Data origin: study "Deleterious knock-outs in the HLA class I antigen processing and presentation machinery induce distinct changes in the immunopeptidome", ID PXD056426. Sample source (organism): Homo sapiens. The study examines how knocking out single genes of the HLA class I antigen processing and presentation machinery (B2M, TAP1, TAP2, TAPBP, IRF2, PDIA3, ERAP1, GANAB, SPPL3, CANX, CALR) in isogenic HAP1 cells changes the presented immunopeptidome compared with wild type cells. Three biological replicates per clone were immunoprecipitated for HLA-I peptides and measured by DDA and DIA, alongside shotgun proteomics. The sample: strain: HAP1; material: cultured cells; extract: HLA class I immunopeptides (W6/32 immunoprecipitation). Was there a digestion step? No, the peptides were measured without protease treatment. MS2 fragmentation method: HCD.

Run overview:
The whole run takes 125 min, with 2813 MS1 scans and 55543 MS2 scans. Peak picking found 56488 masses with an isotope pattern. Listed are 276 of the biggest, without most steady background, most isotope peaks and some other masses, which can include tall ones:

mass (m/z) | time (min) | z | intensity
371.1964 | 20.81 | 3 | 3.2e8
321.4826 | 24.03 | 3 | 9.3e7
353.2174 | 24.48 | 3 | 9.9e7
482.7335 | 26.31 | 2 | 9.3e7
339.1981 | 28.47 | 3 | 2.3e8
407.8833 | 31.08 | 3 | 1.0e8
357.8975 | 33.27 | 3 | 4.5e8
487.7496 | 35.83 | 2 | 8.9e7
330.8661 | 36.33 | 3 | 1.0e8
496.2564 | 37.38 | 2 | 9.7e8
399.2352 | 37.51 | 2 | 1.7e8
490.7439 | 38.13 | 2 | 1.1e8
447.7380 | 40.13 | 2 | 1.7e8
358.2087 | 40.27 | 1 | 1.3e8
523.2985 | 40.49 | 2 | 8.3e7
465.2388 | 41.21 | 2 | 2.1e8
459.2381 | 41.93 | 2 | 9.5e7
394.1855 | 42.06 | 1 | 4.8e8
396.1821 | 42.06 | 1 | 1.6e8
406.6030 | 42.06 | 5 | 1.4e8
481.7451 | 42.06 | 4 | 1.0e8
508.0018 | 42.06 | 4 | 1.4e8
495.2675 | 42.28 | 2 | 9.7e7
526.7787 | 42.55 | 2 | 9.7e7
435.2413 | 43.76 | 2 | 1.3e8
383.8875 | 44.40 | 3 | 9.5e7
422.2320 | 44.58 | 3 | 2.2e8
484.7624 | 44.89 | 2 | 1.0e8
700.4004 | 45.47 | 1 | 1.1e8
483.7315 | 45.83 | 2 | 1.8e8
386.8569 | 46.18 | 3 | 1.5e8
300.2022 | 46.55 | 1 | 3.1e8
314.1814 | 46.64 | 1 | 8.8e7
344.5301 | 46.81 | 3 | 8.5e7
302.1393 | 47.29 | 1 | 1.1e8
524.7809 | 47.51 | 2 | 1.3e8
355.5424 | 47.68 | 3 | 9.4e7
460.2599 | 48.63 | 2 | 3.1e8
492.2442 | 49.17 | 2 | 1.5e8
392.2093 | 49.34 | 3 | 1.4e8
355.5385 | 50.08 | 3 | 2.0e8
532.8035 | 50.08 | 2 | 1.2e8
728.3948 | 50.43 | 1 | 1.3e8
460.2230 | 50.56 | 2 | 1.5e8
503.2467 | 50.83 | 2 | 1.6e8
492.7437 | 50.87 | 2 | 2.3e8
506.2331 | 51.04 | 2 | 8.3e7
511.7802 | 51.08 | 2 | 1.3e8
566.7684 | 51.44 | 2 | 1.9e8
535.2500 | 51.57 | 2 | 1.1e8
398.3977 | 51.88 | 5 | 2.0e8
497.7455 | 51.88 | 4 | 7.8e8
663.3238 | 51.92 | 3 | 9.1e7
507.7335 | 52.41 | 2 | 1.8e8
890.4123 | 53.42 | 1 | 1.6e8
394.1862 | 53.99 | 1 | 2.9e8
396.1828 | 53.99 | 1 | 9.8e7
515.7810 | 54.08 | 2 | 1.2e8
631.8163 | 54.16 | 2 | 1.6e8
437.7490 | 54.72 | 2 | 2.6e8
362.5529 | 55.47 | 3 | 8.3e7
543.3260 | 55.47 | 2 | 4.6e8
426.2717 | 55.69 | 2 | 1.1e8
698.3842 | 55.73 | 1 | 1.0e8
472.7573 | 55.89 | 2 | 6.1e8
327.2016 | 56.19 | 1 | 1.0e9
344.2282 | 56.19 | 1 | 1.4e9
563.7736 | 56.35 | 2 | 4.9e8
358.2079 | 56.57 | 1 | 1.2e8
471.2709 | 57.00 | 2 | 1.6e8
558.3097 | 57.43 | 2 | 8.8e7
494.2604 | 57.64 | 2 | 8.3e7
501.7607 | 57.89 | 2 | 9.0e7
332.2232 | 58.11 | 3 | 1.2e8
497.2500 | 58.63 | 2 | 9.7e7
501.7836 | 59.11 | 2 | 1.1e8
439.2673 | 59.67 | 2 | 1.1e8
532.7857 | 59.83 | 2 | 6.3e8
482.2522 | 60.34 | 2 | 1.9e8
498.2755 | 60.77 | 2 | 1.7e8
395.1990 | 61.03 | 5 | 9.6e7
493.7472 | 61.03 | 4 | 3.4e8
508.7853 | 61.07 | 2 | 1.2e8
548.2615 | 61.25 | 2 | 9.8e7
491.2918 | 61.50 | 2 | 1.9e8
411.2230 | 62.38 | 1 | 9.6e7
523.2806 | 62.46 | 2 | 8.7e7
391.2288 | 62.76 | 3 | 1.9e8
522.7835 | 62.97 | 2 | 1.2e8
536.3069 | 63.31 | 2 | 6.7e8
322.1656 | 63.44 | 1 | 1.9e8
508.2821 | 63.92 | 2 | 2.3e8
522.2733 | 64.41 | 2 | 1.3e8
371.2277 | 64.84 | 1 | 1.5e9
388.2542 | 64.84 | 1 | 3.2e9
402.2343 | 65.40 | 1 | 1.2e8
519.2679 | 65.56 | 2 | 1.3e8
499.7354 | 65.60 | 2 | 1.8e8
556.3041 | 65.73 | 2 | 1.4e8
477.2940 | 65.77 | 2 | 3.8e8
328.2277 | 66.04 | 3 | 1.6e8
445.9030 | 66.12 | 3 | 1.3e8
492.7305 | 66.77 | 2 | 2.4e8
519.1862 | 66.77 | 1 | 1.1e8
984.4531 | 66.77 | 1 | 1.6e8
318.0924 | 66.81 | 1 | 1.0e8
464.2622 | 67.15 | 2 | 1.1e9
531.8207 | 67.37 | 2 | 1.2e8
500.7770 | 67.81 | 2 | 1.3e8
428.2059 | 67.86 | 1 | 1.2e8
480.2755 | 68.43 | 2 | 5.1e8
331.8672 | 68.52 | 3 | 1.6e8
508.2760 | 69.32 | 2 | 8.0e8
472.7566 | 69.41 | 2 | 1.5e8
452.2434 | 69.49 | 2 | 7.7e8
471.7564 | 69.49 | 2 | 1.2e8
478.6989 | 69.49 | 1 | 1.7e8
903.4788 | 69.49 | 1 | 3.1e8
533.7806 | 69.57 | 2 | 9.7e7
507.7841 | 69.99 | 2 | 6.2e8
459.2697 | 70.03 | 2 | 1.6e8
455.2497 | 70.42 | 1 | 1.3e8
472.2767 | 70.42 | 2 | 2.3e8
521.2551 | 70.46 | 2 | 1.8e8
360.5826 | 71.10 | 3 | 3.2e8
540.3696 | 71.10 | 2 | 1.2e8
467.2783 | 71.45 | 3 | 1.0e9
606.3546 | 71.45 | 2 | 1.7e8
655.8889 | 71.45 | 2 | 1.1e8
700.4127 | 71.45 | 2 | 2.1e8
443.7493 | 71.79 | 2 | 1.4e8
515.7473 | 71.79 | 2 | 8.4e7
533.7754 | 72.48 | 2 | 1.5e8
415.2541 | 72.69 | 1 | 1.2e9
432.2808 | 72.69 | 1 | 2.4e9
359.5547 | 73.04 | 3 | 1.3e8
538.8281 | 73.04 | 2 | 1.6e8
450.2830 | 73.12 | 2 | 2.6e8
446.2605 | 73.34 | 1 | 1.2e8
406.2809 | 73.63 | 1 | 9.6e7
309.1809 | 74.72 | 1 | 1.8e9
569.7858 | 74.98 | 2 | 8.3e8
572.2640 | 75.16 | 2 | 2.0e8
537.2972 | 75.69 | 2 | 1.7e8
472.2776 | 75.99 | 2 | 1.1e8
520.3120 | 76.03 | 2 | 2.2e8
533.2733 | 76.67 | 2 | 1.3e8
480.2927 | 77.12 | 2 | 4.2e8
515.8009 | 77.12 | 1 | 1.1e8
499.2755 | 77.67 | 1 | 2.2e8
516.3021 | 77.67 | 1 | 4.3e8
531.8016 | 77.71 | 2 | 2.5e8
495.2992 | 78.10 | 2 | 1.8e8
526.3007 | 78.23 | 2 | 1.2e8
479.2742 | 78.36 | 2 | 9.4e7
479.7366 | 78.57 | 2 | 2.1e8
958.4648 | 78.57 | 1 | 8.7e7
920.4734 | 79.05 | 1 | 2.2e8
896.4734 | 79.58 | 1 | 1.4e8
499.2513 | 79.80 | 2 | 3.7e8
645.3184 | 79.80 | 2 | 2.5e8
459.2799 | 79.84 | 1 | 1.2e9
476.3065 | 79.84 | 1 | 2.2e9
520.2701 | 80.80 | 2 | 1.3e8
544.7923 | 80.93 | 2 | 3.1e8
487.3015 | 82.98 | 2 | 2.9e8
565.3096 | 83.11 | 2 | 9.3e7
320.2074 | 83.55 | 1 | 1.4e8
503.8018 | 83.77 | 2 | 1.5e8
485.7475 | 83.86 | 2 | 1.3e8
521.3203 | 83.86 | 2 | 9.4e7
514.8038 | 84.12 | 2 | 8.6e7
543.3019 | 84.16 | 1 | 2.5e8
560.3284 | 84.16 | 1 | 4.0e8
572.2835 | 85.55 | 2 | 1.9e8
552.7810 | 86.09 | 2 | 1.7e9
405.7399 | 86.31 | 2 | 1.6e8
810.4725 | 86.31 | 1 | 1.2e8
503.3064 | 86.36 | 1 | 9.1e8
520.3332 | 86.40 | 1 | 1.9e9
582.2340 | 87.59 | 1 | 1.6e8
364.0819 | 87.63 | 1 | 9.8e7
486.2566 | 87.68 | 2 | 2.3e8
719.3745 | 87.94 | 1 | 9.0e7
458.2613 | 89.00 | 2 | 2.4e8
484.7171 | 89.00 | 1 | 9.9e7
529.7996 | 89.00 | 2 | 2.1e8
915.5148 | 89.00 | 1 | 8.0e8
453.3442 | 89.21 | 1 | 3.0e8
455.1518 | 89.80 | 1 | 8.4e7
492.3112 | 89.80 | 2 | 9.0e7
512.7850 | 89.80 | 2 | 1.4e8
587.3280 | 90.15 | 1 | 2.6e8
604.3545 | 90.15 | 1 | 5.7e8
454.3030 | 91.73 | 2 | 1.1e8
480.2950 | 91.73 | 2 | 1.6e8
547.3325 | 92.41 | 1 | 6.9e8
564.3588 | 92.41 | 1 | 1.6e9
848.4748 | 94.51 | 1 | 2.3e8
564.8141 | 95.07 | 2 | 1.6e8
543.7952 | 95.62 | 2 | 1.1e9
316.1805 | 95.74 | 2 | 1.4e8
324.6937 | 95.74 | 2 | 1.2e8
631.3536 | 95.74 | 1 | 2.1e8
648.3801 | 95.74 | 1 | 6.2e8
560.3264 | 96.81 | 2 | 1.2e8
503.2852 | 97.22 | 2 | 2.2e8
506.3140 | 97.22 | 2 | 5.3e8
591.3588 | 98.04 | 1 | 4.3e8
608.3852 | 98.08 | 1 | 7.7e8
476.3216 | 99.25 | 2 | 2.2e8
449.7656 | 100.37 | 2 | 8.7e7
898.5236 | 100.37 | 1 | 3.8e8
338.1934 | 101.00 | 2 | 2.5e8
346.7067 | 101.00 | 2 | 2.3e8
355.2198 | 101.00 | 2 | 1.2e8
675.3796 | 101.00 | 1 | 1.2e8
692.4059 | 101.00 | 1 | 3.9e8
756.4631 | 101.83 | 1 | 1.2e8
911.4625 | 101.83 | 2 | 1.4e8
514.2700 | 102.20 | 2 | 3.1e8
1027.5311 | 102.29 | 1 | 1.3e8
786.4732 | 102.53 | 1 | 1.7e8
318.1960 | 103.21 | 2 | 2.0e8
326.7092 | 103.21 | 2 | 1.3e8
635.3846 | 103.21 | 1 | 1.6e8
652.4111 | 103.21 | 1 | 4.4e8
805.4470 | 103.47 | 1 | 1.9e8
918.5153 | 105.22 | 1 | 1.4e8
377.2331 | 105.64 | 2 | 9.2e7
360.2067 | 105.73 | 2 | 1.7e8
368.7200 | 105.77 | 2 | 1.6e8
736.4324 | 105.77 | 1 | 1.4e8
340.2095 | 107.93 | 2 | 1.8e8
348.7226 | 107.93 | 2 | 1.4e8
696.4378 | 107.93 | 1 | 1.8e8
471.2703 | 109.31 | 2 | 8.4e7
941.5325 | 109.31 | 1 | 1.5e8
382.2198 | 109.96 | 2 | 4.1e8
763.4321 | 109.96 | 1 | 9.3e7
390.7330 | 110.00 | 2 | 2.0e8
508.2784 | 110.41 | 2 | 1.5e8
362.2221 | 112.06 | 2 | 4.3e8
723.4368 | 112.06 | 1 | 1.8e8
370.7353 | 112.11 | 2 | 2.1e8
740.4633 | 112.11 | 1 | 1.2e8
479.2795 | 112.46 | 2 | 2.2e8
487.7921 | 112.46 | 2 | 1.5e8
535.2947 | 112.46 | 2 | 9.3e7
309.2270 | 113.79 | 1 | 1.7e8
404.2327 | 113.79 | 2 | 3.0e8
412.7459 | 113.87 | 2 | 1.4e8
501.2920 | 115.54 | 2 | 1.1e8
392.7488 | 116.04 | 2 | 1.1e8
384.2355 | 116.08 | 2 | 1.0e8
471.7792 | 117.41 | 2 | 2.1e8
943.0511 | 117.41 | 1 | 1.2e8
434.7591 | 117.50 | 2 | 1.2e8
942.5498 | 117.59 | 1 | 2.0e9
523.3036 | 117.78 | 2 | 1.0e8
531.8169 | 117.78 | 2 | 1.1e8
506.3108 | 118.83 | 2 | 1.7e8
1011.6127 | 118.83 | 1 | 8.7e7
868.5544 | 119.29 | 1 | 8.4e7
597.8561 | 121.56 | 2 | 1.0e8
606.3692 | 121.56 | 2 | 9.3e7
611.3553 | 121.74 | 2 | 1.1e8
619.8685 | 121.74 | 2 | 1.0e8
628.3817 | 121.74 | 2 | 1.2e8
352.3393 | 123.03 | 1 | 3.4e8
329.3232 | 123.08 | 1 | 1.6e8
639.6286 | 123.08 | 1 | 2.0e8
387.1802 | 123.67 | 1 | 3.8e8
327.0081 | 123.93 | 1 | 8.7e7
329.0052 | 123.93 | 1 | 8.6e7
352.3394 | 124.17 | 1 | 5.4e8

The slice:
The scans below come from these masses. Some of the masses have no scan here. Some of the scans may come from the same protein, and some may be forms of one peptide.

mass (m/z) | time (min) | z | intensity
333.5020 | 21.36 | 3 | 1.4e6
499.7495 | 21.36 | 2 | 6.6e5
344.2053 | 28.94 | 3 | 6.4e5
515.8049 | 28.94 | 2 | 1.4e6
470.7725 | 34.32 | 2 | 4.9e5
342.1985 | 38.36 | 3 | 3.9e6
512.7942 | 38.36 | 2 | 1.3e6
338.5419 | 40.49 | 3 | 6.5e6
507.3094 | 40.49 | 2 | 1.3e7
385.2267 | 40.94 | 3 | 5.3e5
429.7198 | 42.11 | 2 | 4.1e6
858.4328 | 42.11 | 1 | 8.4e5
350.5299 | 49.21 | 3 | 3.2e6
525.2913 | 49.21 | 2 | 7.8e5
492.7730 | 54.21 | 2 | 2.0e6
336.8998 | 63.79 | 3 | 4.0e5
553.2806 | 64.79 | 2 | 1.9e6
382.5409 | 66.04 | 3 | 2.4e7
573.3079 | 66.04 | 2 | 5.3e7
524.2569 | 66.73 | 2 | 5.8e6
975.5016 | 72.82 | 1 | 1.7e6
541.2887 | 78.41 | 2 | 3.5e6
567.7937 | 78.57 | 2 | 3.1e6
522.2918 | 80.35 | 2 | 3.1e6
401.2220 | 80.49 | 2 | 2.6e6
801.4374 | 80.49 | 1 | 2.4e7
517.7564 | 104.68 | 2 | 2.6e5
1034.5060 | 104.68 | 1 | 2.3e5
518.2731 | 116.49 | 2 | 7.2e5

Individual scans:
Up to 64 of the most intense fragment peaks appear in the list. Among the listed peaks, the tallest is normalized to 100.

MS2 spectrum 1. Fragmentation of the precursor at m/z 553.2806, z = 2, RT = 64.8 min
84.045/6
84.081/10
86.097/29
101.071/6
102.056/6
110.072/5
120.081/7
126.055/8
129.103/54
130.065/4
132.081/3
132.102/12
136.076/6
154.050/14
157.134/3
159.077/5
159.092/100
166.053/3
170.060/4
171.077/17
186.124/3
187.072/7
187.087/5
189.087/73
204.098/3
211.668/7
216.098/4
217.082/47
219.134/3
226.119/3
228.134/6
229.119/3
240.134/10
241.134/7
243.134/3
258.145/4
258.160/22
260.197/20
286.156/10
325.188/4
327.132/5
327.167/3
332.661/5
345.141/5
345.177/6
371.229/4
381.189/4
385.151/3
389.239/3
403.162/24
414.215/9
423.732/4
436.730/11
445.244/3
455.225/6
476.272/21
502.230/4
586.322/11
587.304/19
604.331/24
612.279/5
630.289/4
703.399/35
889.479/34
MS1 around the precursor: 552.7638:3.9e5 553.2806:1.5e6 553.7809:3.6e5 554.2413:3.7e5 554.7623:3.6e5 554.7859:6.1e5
Plausible peptides:
#1 SEWVQSEKL	99%
Protein: Malonyl-CoA decarboxylase, mitochondrial (MLYCD, O95822)
Identified fragments: 84.045 immonium E-H2O, 84.081 immonium K-NH3, 86.097 immonium L/I, 101.071 immonium Q, 102.056 immonium E, 132.102 y1, 159.092 immonium W, 189.087 a2, 216.098 QS internal, 217.082 b2, 228.134 VQ internal, 240.134 EK-H2O internal, 258.145 EK internal, 258.160 WV-CO internal, 260.197 y2, 286.156 WV internal, 327.132 QSE-H2O internal, 327.167 SEK-H2O internal, 345.141 QSE internal, 345.177 SEK internal, 371.229 y3-H2O, 385.151 b3-H2O, 389.239 y3, 403.162 b3, 414.215 WVQ internal, 436.730 y7-NH3²⁺, 445.244 y7²⁺, 476.272 y4, 502.230 b4, 586.322 y5-H2O, 587.304 y5-NH3, 604.331 y5, 612.279 b5-H2O, 630.289 b5, 703.399 y6, 889.479 y7

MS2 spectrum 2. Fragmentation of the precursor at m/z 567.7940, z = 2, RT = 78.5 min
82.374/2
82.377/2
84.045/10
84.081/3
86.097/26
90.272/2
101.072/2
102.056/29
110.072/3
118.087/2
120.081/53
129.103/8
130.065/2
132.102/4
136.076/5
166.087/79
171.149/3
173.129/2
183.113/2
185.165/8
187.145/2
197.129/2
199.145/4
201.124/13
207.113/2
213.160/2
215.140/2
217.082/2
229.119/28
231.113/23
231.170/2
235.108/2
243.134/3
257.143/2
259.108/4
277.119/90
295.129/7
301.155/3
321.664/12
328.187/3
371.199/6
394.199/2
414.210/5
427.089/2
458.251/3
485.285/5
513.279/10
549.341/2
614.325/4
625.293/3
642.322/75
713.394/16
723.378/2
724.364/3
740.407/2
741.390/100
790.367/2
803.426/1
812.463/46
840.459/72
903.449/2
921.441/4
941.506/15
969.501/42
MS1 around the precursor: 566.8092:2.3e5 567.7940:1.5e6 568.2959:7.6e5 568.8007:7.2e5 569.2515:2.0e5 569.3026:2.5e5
Plausible peptides:
#1 REQVEVVEF	99%
Protein: 40S small subunit processome assembly factor 1 (FSAF1, Q8NDD1)
Identified fragments: 84.045 immonium E-H2O, 101.072 immonium Q, 102.056 immonium E, 120.081 immonium F, 166.087 y1, 171.149 VV-CO internal, 199.145 VV internal, 201.124 VE-CO internal, 229.119 VE internal, 257.143 b4²⁺, 277.119 y2-H2O, 295.129 y2, 321.664 b5²⁺, 328.187 VEV internal, 371.199 b6²⁺, 394.199 y3, 414.210 b3, 485.285 a4, 513.279 b4, 614.325 a5, 625.293 b5-NH3, 642.322 b5, 713.394 a6, 723.378 b6-H2O, 724.364 b6-NH3, 741.390 b6, 812.463 a7, 840.459 b7, 941.506 a8, 969.501 b8

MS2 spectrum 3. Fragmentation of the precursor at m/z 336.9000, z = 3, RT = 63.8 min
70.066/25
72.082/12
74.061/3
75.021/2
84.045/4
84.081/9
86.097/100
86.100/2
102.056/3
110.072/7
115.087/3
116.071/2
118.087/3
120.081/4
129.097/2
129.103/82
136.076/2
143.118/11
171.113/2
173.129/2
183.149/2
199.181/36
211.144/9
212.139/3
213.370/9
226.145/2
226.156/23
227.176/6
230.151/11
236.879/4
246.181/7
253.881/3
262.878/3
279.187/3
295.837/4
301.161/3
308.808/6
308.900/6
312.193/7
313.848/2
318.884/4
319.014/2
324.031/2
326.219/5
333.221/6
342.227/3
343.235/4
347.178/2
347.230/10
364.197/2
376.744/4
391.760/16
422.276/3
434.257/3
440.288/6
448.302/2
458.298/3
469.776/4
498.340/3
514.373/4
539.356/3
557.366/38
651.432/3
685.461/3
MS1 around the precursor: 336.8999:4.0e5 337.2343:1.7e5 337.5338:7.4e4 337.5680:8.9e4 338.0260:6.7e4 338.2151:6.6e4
Plausible peptides:
#1 ILPKPLTKV	99%
Protein: Putative Polycomb group protein ASXL2 (ASXL2, Q76L83)
Identified fragments: 70.066 immonium P, 72.082 immonium V, 74.061 immonium T, 84.081 immonium K-NH3, 86.097 immonium L/I, 118.087 y1, 183.149 LP-CO internal, 199.181 a2, 211.144 LP internal, 212.139 TK-H2O internal, 226.156 PK internal, 227.176 b2, 230.151 TK internal, 246.181 y2, 279.187 y5²⁺, 312.193 PLT internal, 343.235 y6²⁺, 347.230 y3, 391.760 y7²⁺, 440.288 KPLT internal, 448.302 y8²⁺, 539.356 y5-H2O, 557.366 y5, 685.461 y6

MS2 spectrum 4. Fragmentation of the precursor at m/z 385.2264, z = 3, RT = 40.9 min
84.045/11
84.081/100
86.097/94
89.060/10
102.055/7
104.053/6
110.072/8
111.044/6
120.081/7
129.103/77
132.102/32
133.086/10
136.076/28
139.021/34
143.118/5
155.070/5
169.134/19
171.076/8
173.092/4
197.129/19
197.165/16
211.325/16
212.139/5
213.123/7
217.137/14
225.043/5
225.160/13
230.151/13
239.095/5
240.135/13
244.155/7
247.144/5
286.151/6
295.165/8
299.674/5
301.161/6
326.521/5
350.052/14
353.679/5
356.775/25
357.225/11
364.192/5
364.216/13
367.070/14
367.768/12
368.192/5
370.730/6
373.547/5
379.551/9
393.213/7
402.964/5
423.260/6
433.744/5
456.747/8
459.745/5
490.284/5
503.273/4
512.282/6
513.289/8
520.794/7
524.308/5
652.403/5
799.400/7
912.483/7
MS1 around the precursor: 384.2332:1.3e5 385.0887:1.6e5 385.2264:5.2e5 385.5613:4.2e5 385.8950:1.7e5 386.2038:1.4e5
Plausible peptides:
#1 KLMEKTKYI	99%
Protein: Transcription intermediary factor 1-alpha (TRIM24, O15164)
Identified fragments: 84.045 immonium E-H2O, 84.081 immonium K-NH3, 86.097 immonium L/I, 102.055 immonium E, 104.053 immonium M, 132.102 y1, 136.076 immonium Y, 225.160 b2-NH3, 295.165 y2, 379.551 prec-NH3³⁺, 393.213 TKY internal, 423.260 y3, 456.747 y7²⁺, 503.273 b8-NH3²⁺, 513.289 y8²⁺, 524.308 y4, 652.403 y5, 912.483 y7

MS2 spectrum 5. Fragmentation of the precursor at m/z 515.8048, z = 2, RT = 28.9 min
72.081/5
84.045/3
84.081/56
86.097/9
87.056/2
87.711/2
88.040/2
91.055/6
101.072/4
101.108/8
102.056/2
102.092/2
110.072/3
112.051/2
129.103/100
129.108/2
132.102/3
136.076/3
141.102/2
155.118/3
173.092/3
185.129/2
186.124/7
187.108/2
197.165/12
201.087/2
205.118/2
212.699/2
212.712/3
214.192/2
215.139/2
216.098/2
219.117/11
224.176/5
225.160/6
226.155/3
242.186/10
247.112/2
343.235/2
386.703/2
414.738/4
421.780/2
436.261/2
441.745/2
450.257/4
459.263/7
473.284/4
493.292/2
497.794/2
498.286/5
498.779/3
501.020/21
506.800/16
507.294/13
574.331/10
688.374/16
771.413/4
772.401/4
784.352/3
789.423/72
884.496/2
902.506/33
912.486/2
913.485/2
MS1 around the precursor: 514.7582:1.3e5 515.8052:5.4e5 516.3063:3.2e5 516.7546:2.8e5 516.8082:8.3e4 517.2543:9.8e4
Plausible peptides:
#1 KLTNTNRAL	99%
Protein: E3 ubiquitin-protein ligase UHRF1 (UHRF1, Q96T88)
Identified fragments: 84.081 immonium K-NH3, 86.097 immonium L/I, 87.056 immonium N, 101.108 a1, 132.102 y1, 185.129 y2-H2O, 214.192 a2, 215.139 LT internal, 216.098 TN internal, 224.176 b2-H2O, 225.160 b2-NH3, 242.186 b2, 343.235 b3, 386.703 y7-NH3²⁺, 414.738 b7²⁺, 441.745 b8-NH3²⁺, 450.257 b8²⁺, 473.284 y4, 506.800 prec-H2O²⁺, 507.294 prec-NH3²⁺, 574.331 y5, 688.374 y6, 771.413 y7-H2O, 772.401 y7-NH3, 789.423 y7, 884.496 y8-H2O, 902.506 y8

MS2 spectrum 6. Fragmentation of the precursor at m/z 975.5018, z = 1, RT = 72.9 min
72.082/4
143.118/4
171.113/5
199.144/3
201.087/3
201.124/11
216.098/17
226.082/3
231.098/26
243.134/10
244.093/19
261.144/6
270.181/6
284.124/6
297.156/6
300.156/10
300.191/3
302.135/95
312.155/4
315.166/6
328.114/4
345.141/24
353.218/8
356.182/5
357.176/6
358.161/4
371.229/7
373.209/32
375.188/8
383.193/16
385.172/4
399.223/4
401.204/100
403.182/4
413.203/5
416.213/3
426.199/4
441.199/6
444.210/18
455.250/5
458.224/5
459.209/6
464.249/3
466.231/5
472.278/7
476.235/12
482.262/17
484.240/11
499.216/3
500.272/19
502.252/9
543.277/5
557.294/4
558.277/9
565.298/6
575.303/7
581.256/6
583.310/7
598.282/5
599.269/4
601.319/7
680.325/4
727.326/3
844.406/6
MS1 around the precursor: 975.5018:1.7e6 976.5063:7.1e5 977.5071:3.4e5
Plausible peptides:
#1 TEAVVTNEL	99%
Protein: Solute carrier family 53 member 1 (XPR1, Q9UBH6)
Identified fragments: 72.082 immonium V, 143.118 AV-CO internal, 171.113 AV internal, 199.144 VV internal, 201.087 EA internal, 201.124 VT internal, 216.098 TN internal, 226.082 NE-H2O internal, 231.098 b2, 243.134 y2-H2O, 244.093 NE internal, 261.144 y2, 270.181 AVV internal, 297.156 VTN-H2O internal, 300.156 EAV internal, 300.191 VVT internal, 302.135 b3, 315.166 VTN internal, 345.141 TNE internal, 357.176 y3-H2O, 371.229 AVVT internal, 373.209 a4, 375.188 y3, 383.193 b4-H2O, 399.223 EAVV internal, 401.204 b4, 444.210 VTNE internal, 458.224 y4-H2O, 459.209 y4-NH3, 472.278 a5, 476.235 y4, 482.262 b5-H2O, 500.272 b5, 557.294 y5-H2O, 558.277 y5-NH3, 575.303 y5, 583.310 b6-H2O, 601.319 b6, 844.406 b8

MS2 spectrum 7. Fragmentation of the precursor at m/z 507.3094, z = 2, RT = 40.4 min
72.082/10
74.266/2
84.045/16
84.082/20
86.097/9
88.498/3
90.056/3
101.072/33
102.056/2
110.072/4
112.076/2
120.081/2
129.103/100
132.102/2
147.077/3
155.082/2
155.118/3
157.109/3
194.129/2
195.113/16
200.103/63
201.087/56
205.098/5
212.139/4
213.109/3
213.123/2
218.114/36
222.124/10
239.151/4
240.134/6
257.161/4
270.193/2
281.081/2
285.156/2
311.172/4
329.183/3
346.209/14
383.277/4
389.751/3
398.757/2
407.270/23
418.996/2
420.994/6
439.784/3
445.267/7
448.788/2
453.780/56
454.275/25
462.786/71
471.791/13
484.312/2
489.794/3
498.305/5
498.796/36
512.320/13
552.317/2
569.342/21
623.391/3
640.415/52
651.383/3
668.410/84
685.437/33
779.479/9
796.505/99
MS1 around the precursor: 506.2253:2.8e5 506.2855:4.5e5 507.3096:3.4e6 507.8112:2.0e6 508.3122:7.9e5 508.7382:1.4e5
Plausible peptides:
#1 RLLEGVKQA	99%
Protein: Large ribosomal subunit protein mL37 (MRPL37, Q9BZE1)
Identified fragments: 72.082 immonium V, 84.045 immonium E-H2O, 84.082 immonium K-NH3, 86.097 immonium L/I, 90.056 y1, 101.072 immonium Q, 102.056 immonium E, 200.103 y2-H2O, 201.087 y2-NH3, 218.114 y2, 257.161 KQ internal, 270.193 b2, 329.183 y3-NH3, 346.209 y3, 383.277 b3, 389.751 b7-H2O²⁺, 398.757 b7²⁺, 453.780 b8-H2O²⁺, 454.275 b8-NH3²⁺, 462.786 b8²⁺, 498.305 prec-H2O²⁺, 498.796 prec-NH3²⁺, 512.320 b4, 552.317 b5-NH3, 569.342 b5, 640.415 a6, 651.383 b6-NH3, 668.410 b6, 779.479 b7-NH3, 796.505 b7

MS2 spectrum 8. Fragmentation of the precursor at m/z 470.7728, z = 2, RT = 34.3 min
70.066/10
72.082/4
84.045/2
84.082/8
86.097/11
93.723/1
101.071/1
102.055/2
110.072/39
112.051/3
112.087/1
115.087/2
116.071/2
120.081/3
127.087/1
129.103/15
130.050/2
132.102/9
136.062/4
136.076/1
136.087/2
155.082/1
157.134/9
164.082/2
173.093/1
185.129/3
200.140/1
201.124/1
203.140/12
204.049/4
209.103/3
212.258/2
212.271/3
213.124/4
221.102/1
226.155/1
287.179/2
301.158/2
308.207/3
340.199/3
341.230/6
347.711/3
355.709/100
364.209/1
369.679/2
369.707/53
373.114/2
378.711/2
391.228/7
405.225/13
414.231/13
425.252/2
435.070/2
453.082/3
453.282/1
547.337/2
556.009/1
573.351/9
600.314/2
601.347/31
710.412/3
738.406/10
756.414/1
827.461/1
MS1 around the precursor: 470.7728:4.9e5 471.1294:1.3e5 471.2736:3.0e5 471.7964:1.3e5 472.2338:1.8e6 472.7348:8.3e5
Plausible peptides:
#1 AIRPYHAL	95%
Protein: GATOR1 complex protein NPRL3 (NPRL3, Q12980)
Identified fragments: 70.066 immonium P, 86.097 immonium L/I, 110.072 immonium H, 112.087 immonium R-NH3, 132.102 y1, 136.076 immonium Y, 157.134 a2, 185.129 b2, 203.140 y2, 209.103 HA internal, 340.199 y3, 341.230 b3, 369.707 b6²⁺, 378.711 y6²⁺, 405.225 b7²⁺, 573.351 a5, 600.314 y5, 601.347 b5, 710.412 a6, 738.406 b6, 756.414 y6

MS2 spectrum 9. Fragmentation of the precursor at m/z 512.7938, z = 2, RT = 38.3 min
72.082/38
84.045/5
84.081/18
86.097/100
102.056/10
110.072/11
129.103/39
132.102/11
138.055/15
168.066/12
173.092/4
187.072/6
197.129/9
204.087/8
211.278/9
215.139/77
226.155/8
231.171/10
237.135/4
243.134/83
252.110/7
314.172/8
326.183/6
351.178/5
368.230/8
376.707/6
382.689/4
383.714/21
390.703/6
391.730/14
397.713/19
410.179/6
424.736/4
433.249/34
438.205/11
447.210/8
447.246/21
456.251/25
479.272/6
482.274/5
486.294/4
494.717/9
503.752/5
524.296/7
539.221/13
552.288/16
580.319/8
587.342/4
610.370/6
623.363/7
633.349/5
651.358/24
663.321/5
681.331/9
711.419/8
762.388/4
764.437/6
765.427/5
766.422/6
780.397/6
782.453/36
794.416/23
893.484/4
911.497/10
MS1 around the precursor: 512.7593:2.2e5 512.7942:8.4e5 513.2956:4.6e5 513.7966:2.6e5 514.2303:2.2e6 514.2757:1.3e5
Plausible peptides:
#1 IEATKNHVL	99%
Protein: Large ribosomal subunit protein mL37 (MRPL37, Q9BZE1)
Identified fragments: 72.082 immonium V, 84.045 immonium E-H2O, 84.081 immonium K-NH3, 86.097 immonium L/I, 102.056 immonium E, 110.072 immonium H, 132.102 y1, 173.092 AT internal, 215.139 a2, 231.171 y2, 237.135 HV internal, 243.134 b2, 252.110 NH internal, 314.172 b3, 351.178 NHV internal, 368.230 y3, 391.730 y7²⁺, 397.713 b7²⁺, 447.246 b8²⁺, 456.251 y8²⁺, 479.272 KNHV internal, 482.274 y4, 610.370 y5, 711.419 y6, 764.437 y7-H2O, 765.427 y7-NH3, 766.422 a7, 782.453 y7, 794.416 b7, 893.484 b8, 911.497 y8

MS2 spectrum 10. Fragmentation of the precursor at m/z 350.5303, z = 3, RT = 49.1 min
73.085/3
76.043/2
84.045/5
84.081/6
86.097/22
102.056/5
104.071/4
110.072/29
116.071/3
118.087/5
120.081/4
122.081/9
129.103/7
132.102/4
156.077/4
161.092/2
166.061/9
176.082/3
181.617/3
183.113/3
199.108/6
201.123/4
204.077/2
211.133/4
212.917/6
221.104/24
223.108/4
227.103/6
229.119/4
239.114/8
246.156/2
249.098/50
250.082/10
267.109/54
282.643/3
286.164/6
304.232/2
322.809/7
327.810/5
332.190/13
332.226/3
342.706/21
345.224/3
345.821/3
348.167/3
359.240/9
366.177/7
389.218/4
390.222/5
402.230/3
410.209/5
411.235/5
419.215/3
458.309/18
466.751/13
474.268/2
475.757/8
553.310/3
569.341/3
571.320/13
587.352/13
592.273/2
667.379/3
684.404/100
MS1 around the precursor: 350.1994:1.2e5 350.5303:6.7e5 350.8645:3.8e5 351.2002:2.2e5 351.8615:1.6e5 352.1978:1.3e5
Plausible peptides:
#1 VEHPEVARL	99%
Protein: Probable ATP-dependent RNA helicase DDX17 (DDX17, Q92841)
Identified fragments: 84.045 immonium E-H2O, 86.097 immonium L/I, 102.056 immonium E, 110.072 immonium H, 132.102 y1, 199.108 PE-CO internal, 201.123 a2, 227.103 PE internal, 229.119 b2, 239.114 EH-CO internal, 249.098 EH-H2O internal, 267.109 EH internal, 342.706 y6²⁺, 348.167 b3-H2O, 359.240 y3, 366.177 b3, 402.230 y7-H2O²⁺, 411.235 y7²⁺, 458.309 y4, 466.751 y8-H2O²⁺, 475.757 y8²⁺, 553.310 PEVAR internal, 569.341 y5-H2O, 587.352 y5, 592.273 b5, 667.379 y6-NH3, 684.404 y6

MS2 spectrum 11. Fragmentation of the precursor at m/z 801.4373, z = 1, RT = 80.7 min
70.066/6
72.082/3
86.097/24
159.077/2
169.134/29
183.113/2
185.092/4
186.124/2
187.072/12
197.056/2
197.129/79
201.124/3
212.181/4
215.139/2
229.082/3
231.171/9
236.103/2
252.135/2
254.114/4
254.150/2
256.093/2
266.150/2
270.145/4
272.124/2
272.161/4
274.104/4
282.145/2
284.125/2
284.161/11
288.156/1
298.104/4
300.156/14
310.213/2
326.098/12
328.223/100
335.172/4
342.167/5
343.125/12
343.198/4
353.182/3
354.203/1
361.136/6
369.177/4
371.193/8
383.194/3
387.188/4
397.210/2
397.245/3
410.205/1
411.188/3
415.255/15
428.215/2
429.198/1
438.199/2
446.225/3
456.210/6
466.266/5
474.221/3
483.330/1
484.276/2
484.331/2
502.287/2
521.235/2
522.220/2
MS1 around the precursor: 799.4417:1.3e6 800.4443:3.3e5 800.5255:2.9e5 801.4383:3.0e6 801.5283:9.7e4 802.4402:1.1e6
Plausible peptides:
#1 GEISSPVI	90%
Protein: Nuclear pore complex protein Nup107 (NUP107, P57740)
Identified fragments: 70.066 immonium P, 72.082 immonium V, 86.097 immonium L/I, 159.077 a2, 169.134 PV-CO internal, 183.113 IS-H2O internal, 185.092 SP internal, 187.072 b2, 197.129 PV internal, 201.124 IS internal, 231.171 y2, 254.114 SSP-H2O internal, 266.150 SPV-H2O internal, 270.145 ISS-H2O internal, 272.124 SSP internal, 272.161 a3, 284.161 SPV internal, 288.156 ISS internal, 300.156 b3, 310.213 y3-H2O, 328.223 y3, 369.177 b4-H2O, 371.193 SSPV internal, 387.188 b4, 397.245 y4-H2O, 415.255 y4, 446.225 a5, 456.210 b5-H2O, 474.221 b5, 484.276 y5-H2O, 502.287 y5

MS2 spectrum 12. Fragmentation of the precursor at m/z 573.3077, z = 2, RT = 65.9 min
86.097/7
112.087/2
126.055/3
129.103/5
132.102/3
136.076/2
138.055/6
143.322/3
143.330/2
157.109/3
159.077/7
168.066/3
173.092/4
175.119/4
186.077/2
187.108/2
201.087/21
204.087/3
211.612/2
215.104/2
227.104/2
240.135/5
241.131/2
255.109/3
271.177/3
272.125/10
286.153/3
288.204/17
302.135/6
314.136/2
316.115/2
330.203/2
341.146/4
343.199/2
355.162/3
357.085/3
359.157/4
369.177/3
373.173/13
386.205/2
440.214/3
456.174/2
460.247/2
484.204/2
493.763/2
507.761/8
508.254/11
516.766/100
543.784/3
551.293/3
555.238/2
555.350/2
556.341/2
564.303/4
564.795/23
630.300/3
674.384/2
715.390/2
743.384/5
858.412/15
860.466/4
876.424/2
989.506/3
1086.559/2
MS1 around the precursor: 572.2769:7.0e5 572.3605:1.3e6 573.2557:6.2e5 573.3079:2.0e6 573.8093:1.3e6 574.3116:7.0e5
Plausible peptides:
#1 REWTGIDRL	99%
Protein: Ribosomal RNA processing protein 1 homolog A (RRP1, P56182)
Identified fragments: 86.097 immonium L/I, 112.087 immonium R-NH3, 132.102 y1, 271.177 y2-NH3, 286.153 b2, 288.204 y2, 386.205 y3-NH3, 507.761 b8²⁺, 564.303 prec-H2O²⁺, 564.795 prec-NH3²⁺, 630.300 b5, 674.384 y6, 715.390 a6, 743.384 b6, 858.412 b7, 860.466 y7, 989.506 y8

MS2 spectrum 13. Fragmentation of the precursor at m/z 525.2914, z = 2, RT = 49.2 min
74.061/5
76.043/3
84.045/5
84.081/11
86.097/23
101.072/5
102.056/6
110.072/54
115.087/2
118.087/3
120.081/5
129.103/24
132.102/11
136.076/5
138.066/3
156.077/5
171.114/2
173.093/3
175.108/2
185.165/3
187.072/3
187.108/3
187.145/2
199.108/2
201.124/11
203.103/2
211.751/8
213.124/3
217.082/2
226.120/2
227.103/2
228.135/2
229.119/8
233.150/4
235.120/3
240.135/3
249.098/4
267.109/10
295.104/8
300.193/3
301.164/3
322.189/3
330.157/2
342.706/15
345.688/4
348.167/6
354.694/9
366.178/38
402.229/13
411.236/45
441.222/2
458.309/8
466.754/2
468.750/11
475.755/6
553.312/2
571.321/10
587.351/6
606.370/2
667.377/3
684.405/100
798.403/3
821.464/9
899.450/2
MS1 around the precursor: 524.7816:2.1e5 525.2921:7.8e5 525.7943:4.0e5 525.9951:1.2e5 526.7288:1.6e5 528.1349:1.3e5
Same neutral mass as scan 10, at another charge and at about the same time. Shared peaks include scan 10's b3, y1, y4, y5, y6, y6²⁺, y7²⁺ and y8²⁺.
Plausible peptides:
#1 VEHPEVARL	99%
Protein: Probable ATP-dependent RNA helicase DDX17 (DDX17, Q92841)
Identified fragments: 84.045 immonium E-H2O, 86.097 immonium L/I, 102.056 immonium E, 110.072 immonium H, 132.102 y1, 171.114 VA internal, 199.108 PE-CO internal, 201.124 a2, 227.103 PE internal, 229.119 b2, 235.120 HP internal, 249.098 EH-H2O internal, 267.109 EH internal, 342.706 y6²⁺, 348.167 b3-H2O, 366.178 b3, 402.229 y7-H2O²⁺, 411.236 y7²⁺, 458.309 y4, 466.754 y8-H2O²⁺, 475.755 y8²⁺, 553.312 PEVAR internal, 587.351 y5, 667.377 y6-NH3, 684.405 y6, 821.464 y7

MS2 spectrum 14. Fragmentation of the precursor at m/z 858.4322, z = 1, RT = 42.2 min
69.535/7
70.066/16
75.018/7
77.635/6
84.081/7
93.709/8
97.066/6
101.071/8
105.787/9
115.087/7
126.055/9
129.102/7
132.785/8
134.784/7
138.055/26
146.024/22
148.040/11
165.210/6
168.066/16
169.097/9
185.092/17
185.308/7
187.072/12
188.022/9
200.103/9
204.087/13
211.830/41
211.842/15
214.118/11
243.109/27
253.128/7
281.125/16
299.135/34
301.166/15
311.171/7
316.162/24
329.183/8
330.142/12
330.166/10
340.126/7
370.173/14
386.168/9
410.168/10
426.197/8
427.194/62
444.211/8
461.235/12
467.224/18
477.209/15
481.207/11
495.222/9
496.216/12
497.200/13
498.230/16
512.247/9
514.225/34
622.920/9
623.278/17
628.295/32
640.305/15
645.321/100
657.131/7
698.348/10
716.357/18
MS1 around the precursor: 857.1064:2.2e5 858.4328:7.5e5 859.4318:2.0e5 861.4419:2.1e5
Plausible peptides:
#1 AAAPSNQSL	99%
Protein: TOM1-like protein 1 (TOM1L1, O75674)
Identified fragments: 70.066 immonium P, 101.071 immonium Q, 115.087 a2, 214.118 b3, 281.125 PSN-H2O internal, 299.135 PSN internal, 311.171 b4, 329.183 y3-H2O, 330.142 SNQ internal, 370.173 APSN internal, 427.194 PSNQ internal, 444.211 y4-NH3, 461.235 y4, 495.222 b6-NH3, 512.247 b6, 514.225 PSNQS internal, 623.278 b7-NH3, 628.295 y6-NH3, 640.305 b7, 645.321 y6, 698.348 y7-H2O, 716.357 y7

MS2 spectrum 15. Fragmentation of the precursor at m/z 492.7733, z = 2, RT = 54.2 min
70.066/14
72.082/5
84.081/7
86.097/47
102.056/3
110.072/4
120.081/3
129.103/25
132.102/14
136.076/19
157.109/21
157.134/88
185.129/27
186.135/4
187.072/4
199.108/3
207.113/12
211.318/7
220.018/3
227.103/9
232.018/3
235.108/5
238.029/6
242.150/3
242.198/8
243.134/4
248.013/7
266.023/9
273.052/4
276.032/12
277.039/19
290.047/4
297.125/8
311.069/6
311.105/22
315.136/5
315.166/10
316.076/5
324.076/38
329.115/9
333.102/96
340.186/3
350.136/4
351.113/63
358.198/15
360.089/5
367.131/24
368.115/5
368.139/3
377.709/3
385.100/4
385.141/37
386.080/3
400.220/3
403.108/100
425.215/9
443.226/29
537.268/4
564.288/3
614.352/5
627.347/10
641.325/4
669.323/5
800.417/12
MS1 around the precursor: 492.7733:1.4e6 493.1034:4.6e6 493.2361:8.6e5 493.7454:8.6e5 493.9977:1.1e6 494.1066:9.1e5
Plausible peptides:
#1 ALGEKQPEL	99%
Protein: Deoxynucleoside triphosphate triphosphohydrolase SAMHD1 (SAMHD1, Q9Y3Z3)
Identified fragments: 70.066 immonium P, 84.081 immonium K-NH3, 86.097 immonium L/I, 102.056 immonium E, 132.102 y1, 157.134 a2, 185.129 b2, 186.135 b2+i, 242.150 b3, 243.134 y2-H2O, 315.166 GEK internal, 340.186 y3-H2O, 358.198 y3, 443.226 GEKQ internal, 614.352 y5, 627.347 b6, 800.417 y7

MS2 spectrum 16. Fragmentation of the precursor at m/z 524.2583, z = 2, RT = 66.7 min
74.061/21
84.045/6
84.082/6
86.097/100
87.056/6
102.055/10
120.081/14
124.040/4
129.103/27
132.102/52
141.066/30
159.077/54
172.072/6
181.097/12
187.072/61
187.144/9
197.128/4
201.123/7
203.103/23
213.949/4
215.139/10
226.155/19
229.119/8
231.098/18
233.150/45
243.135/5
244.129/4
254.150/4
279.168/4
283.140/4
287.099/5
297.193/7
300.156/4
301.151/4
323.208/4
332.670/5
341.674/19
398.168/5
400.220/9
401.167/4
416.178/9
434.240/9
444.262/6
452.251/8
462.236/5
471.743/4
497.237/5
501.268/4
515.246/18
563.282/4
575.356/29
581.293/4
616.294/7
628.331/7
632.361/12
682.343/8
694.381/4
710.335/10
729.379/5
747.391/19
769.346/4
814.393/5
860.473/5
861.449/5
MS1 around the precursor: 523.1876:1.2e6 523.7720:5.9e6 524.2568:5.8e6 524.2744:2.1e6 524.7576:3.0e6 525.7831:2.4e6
Plausible peptides:
#1 GENGDPKAFL	95%
Protein: RWD domain-containing protein 4 (RWDD4, Q6NW29)
Identified fragments: 84.045 immonium E-H2O, 84.082 immonium K-NH3, 86.097 immonium L/I, 87.056 immonium N, 102.055 immonium E, 120.081 immonium F, 132.102 y1, 159.077 a2, 172.072 NG internal, 187.072 b2, 226.155 PK internal, 279.168 y2, 287.099 NGD internal, 297.193 PKA internal, 444.262 PKAF internal, 575.356 y5, 769.346 b8, 861.449 y8

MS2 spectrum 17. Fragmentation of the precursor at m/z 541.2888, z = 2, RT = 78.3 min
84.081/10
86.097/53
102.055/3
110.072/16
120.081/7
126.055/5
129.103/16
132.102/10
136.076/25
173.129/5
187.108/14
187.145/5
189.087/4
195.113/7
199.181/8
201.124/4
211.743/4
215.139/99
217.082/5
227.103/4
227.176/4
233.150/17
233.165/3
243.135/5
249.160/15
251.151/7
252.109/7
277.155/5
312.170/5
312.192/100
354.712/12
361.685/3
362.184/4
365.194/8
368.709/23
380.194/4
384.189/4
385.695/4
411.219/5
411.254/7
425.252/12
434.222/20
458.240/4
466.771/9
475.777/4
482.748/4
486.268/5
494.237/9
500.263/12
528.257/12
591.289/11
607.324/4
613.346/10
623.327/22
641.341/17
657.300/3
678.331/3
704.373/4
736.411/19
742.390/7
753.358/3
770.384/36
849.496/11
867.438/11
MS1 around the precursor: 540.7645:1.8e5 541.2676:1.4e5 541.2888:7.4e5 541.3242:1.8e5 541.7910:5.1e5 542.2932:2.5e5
Plausible peptides:
#1 YLNHLEPPV	90%
Protein: Nuclear protein localization protein 4 homolog (NPLOC4, Q8TAT6)
Identified fragments: 86.097 immonium L/I, 102.055 immonium E, 110.072 immonium H, 136.076 immonium Y, 195.113 PP internal, 215.139 y2, 227.103 EP internal, 243.135 LE internal, 249.160 a2, 251.151 HL internal, 252.109 NH internal, 277.155 b2, 312.170 b5-H2O²⁺, 312.192 y3, 362.184 HLE-H2O internal, 365.194 LNH internal, 380.194 HLE internal, 385.695 b6²⁺, 434.222 b7²⁺, 482.748 b8²⁺, 494.237 NHLE internal, 500.263 a4, 528.257 b4, 613.346 a5, 623.327 b5-H2O, 641.341 b5, 742.390 a6, 753.358 b6-NH3, 770.384 b6, 867.438 b7

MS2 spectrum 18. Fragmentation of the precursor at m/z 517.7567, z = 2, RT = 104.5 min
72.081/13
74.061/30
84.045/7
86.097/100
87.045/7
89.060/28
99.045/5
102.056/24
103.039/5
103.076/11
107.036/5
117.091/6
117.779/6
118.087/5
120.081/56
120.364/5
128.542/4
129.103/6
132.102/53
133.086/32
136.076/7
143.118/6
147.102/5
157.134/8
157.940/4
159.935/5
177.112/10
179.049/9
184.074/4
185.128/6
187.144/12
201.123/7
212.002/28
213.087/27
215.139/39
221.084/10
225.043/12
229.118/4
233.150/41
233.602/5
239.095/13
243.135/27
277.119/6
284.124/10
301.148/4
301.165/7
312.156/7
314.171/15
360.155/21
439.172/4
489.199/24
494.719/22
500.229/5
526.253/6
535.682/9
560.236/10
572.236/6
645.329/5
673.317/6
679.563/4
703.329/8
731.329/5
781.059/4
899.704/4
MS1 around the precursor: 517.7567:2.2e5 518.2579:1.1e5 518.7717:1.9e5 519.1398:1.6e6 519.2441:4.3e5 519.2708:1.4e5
Plausible peptides:
#1 IEAPDFETL	99%
Protein: MAGUK p55 subfamily member 2 (MPP2, Q14168)
Identified fragments: 74.061 immonium T, 84.045 immonium E-H2O, 86.097 immonium L/I, 102.056 immonium E, 120.081 immonium F, 132.102 y1, 215.139 a2, 233.150 y2, 243.135 b2, 284.124 APD internal, 314.171 b3, 360.155 PDF internal, 489.199 PDFE internal, 526.253 b5, 645.329 a6, 673.317 b6, 703.329 y6-H2O

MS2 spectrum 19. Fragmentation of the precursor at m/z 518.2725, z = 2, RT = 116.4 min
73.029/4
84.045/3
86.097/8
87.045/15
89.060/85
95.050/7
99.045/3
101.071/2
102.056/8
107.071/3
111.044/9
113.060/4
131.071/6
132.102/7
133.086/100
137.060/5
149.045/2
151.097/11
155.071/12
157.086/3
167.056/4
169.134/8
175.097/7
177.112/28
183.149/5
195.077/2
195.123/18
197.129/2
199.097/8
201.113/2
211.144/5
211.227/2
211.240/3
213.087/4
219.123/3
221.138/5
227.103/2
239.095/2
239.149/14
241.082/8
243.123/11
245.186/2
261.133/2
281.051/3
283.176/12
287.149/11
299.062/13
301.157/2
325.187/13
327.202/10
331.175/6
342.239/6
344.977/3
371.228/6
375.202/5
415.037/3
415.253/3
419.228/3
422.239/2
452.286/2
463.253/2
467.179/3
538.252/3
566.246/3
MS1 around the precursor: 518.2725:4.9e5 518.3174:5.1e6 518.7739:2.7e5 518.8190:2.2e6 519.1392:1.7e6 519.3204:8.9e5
Plausible peptides:
#1 [Gln->pyro-Glu]-QEEPVQPLL	90%
Protein: Probable RNA polymerase II nuclear localization protein SLC7A6OS (SLC7A6OS, Q96CW6)
Identified fragments: 84.045 a1, 86.097 immonium L/I, 101.071 immonium Q, 102.056 immonium E, 132.102 y1, 213.087 a2, 241.082 b2, 245.186 y2, 342.239 y3, 452.286 y4-H2O, 467.179 b4, 538.252 a5, 566.246 b5

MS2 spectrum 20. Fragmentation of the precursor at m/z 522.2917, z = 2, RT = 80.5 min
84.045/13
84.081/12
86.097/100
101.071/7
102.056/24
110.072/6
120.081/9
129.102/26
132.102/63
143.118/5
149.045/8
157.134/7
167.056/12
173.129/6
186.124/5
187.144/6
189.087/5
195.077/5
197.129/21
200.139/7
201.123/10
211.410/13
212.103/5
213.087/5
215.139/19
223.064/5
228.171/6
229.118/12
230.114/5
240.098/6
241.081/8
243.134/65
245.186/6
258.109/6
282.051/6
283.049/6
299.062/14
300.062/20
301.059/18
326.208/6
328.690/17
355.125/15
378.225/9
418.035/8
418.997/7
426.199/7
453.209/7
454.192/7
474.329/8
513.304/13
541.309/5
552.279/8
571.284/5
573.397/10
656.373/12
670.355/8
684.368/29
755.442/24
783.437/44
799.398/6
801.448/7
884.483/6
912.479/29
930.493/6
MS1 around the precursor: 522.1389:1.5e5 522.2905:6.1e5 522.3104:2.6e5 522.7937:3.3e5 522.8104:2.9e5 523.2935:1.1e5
Plausible peptides:
#1 KADQQLVEI	85%
Identified fragments: 84.045 immonium E-H2O, 84.081 immonium K-NH3, 86.097 immonium L/I, 101.071 immonium Q, 102.056 immonium E, 132.102 y1, 200.139 b2, 243.134 y2-H2O, 426.199 b4-NH3, 571.284 b5, 656.373 a6, 684.368 b6, 755.442 a7, 783.437 b7, 884.483 a8, 912.479 b8

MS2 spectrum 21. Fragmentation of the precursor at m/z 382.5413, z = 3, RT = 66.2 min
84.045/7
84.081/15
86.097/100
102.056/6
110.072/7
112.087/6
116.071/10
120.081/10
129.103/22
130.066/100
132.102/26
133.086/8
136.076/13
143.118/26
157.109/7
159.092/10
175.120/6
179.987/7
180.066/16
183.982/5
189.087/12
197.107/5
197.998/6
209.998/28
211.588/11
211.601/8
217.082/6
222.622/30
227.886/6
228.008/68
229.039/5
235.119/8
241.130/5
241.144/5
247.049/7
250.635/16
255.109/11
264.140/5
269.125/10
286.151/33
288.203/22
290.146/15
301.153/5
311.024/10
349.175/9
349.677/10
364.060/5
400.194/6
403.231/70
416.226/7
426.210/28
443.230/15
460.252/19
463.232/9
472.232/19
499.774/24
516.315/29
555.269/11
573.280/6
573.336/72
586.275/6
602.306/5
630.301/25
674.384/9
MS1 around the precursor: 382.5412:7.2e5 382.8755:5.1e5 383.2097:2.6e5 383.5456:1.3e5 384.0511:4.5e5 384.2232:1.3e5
Same neutral mass as scan 12, at another charge and at about the same time. Recurring here: that scan's b2, b5, y1, y2 and y6.
Plausible peptides:
#1 REWTGIDRL	99%
Protein: Ribosomal RNA processing protein 1 homolog A (RRP1, P56182)
Identified fragments: 84.045 immonium E-H2O, 86.097 immonium L/I, 102.056 immonium E, 112.087 immonium R-NH3, 132.102 y1, 159.092 immonium W, 269.125 b2-NH3, 286.151 b2, 288.203 y2, 403.231 y3, 472.232 b3, 516.315 y4, 555.269 b4-H2O, 573.280 b4, 573.336 y5, 602.306 a5, 630.301 b5, 674.384 y6

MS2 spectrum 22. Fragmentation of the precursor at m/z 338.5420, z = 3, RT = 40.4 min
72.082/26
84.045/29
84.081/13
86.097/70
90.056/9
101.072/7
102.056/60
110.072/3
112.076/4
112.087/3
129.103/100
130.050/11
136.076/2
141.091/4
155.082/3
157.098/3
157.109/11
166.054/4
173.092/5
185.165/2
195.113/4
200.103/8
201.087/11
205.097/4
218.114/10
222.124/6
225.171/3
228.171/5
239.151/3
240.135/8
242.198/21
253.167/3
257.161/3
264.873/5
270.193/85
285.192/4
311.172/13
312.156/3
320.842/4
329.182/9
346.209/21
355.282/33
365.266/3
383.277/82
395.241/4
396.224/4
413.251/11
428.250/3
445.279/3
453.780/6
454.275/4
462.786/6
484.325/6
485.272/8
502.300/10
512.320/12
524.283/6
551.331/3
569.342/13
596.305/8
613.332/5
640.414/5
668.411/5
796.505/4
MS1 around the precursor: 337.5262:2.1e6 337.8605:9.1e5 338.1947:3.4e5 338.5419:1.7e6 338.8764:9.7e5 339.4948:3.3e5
Same neutral mass as scan 7, at another charge and at about the same time. The peaks in common include scan 7's b4, b5, b6, b7, b8²⁺, y1, y2 and y3.
Plausible peptides:
#1 RLLEGVKQA	99%
Protein: Large ribosomal subunit protein mL37 (MRPL37, Q9BZE1)
Identified fragments: 72.082 immonium V, 84.045 immonium E-H2O, 84.081 immonium K-NH3, 86.097 immonium L/I, 90.056 y1, 101.072 immonium Q, 102.056 immonium E, 112.087 immonium R-NH3, 129.103 GV-CO internal, 157.098 GV internal, 200.103 y2-H2O, 201.087 y2-NH3, 218.114 y2, 228.171 VK internal, 242.198 a2, 253.167 b2-NH3, 257.161 KQ internal, 270.193 b2, 285.192 GVK internal, 329.182 y3-NH3, 346.209 y3, 355.282 a3, 365.266 b3-H2O, 383.277 b3, 413.251 GVKQ internal, 428.250 y4-NH3, 445.279 y4, 453.780 b8-H2O²⁺, 454.275 b8-NH3²⁺, 462.786 b8²⁺, 484.325 a4, 485.272 y5-NH3, 502.300 y5, 512.320 b4, 551.331 b5-H2O, 569.342 b5, 613.332 y6-H2O, 640.414 a6, 668.411 b6, 796.505 b7

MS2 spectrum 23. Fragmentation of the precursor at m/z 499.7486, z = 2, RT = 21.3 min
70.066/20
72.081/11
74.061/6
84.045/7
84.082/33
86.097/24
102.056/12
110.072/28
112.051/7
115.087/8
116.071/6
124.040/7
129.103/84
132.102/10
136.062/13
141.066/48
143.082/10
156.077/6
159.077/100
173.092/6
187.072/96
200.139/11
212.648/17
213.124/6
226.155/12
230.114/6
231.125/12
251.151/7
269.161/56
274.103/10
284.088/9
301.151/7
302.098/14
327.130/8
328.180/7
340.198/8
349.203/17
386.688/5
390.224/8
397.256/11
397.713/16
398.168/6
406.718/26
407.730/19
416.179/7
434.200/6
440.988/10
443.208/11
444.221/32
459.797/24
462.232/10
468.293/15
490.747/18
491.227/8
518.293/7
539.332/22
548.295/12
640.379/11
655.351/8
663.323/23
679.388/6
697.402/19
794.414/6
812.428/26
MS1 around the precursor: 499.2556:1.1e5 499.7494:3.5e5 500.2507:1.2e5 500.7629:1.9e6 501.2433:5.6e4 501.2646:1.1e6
Plausible peptides:
#1 GEDGTAAKHL	99%
Protein: Midasin (MDN1, Q9NU22)
Identified fragments: 74.061 immonium T, 84.045 immonium E-H2O, 84.082 immonium K-NH3, 86.097 immonium L/I, 102.056 immonium E, 110.072 immonium H, 115.087 AA-CO internal, 132.102 y1, 143.082 AA internal, 159.077 a2, 173.092 TA internal, 187.072 b2, 200.139 AK internal, 230.114 GTA internal, 251.151 y2-H2O, 269.161 y2, 274.103 a3, 284.088 b3-H2O, 301.151 GTAA internal, 302.098 b3, 340.198 y7-H2O²⁺, 349.203 y7²⁺, 397.256 y3, 397.713 y8-H2O²⁺, 406.718 y8²⁺, 434.200 b9²⁺, 462.232 y9-H2O²⁺, 468.293 y4, 490.747 prec-H2O²⁺, 539.332 y5, 640.379 y6, 679.388 y7-H2O, 697.402 y7, 794.414 y8-H2O, 812.428 y8

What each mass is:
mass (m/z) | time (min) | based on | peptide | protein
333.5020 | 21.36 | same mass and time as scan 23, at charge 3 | GEDGTAAKHL | MDN1
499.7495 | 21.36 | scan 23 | GEDGTAAKHL | MDN1
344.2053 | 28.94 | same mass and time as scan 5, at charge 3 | KLTNTNRAL | UHRF1
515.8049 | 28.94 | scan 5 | KLTNTNRAL | UHRF1
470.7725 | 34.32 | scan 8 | AIRPYHAL | NPRL3
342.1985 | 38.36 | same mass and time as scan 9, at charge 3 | IEATKNHVL | MRPL37
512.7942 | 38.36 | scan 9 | IEATKNHVL | MRPL37
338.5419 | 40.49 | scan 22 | RLLEGVKQA | MRPL37
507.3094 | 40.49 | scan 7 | RLLEGVKQA | MRPL37
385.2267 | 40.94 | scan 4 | KLMEKTKYI | TRIM24
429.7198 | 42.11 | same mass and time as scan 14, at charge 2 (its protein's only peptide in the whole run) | AAAPSNQSL | TOM1L1 (rests on one peptide)
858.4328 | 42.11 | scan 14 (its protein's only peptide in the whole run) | AAAPSNQSL | TOM1L1 (rests on one peptide)
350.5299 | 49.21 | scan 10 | VEHPEVARL | DDX17
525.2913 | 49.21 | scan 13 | VEHPEVARL | DDX17
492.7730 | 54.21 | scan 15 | ALGEKQPEL | SAMHD1
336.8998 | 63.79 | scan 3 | ILPKPLTKV | ASXL2
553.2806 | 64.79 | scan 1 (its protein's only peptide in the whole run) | SEWVQSEKL | MLYCD (rests on one peptide)
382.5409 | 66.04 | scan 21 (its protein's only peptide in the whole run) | REWTGIDRL | RRP1 (rests on one peptide)
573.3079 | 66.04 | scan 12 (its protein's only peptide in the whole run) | REWTGIDRL | RRP1 (rests on one peptide)
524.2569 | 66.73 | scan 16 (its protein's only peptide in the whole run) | GENGDPKAFL | RWDD4 (rests on one peptide)
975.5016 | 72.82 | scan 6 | TEAVVTNEL | XPR1
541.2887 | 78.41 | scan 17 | YLNHLEPPV | NPLOC4
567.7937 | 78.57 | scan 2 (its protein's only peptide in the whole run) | REQVEVVEF | FSAF1 (rests on one peptide)
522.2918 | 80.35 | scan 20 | KADQQLVEI | -
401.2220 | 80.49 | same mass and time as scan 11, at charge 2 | GEISSPVI | NUP107
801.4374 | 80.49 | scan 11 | GEISSPVI | NUP107
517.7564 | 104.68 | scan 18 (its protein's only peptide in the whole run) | IEAPDFETL | MPP2 (rests on one peptide)
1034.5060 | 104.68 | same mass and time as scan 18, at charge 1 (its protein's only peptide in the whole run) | IEAPDFETL | MPP2 (rests on one peptide)
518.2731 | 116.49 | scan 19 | [Gln->pyro-Glu]-QEEPVQPLL | SLC7A6OS

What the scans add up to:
- Scans 7, 9 and 22: 2 peptides of Large ribosomal subunit protein mL37 (MRPL37, Q9BZE1). These scans cover residues 112-120 and 245-253 of its 423 residues.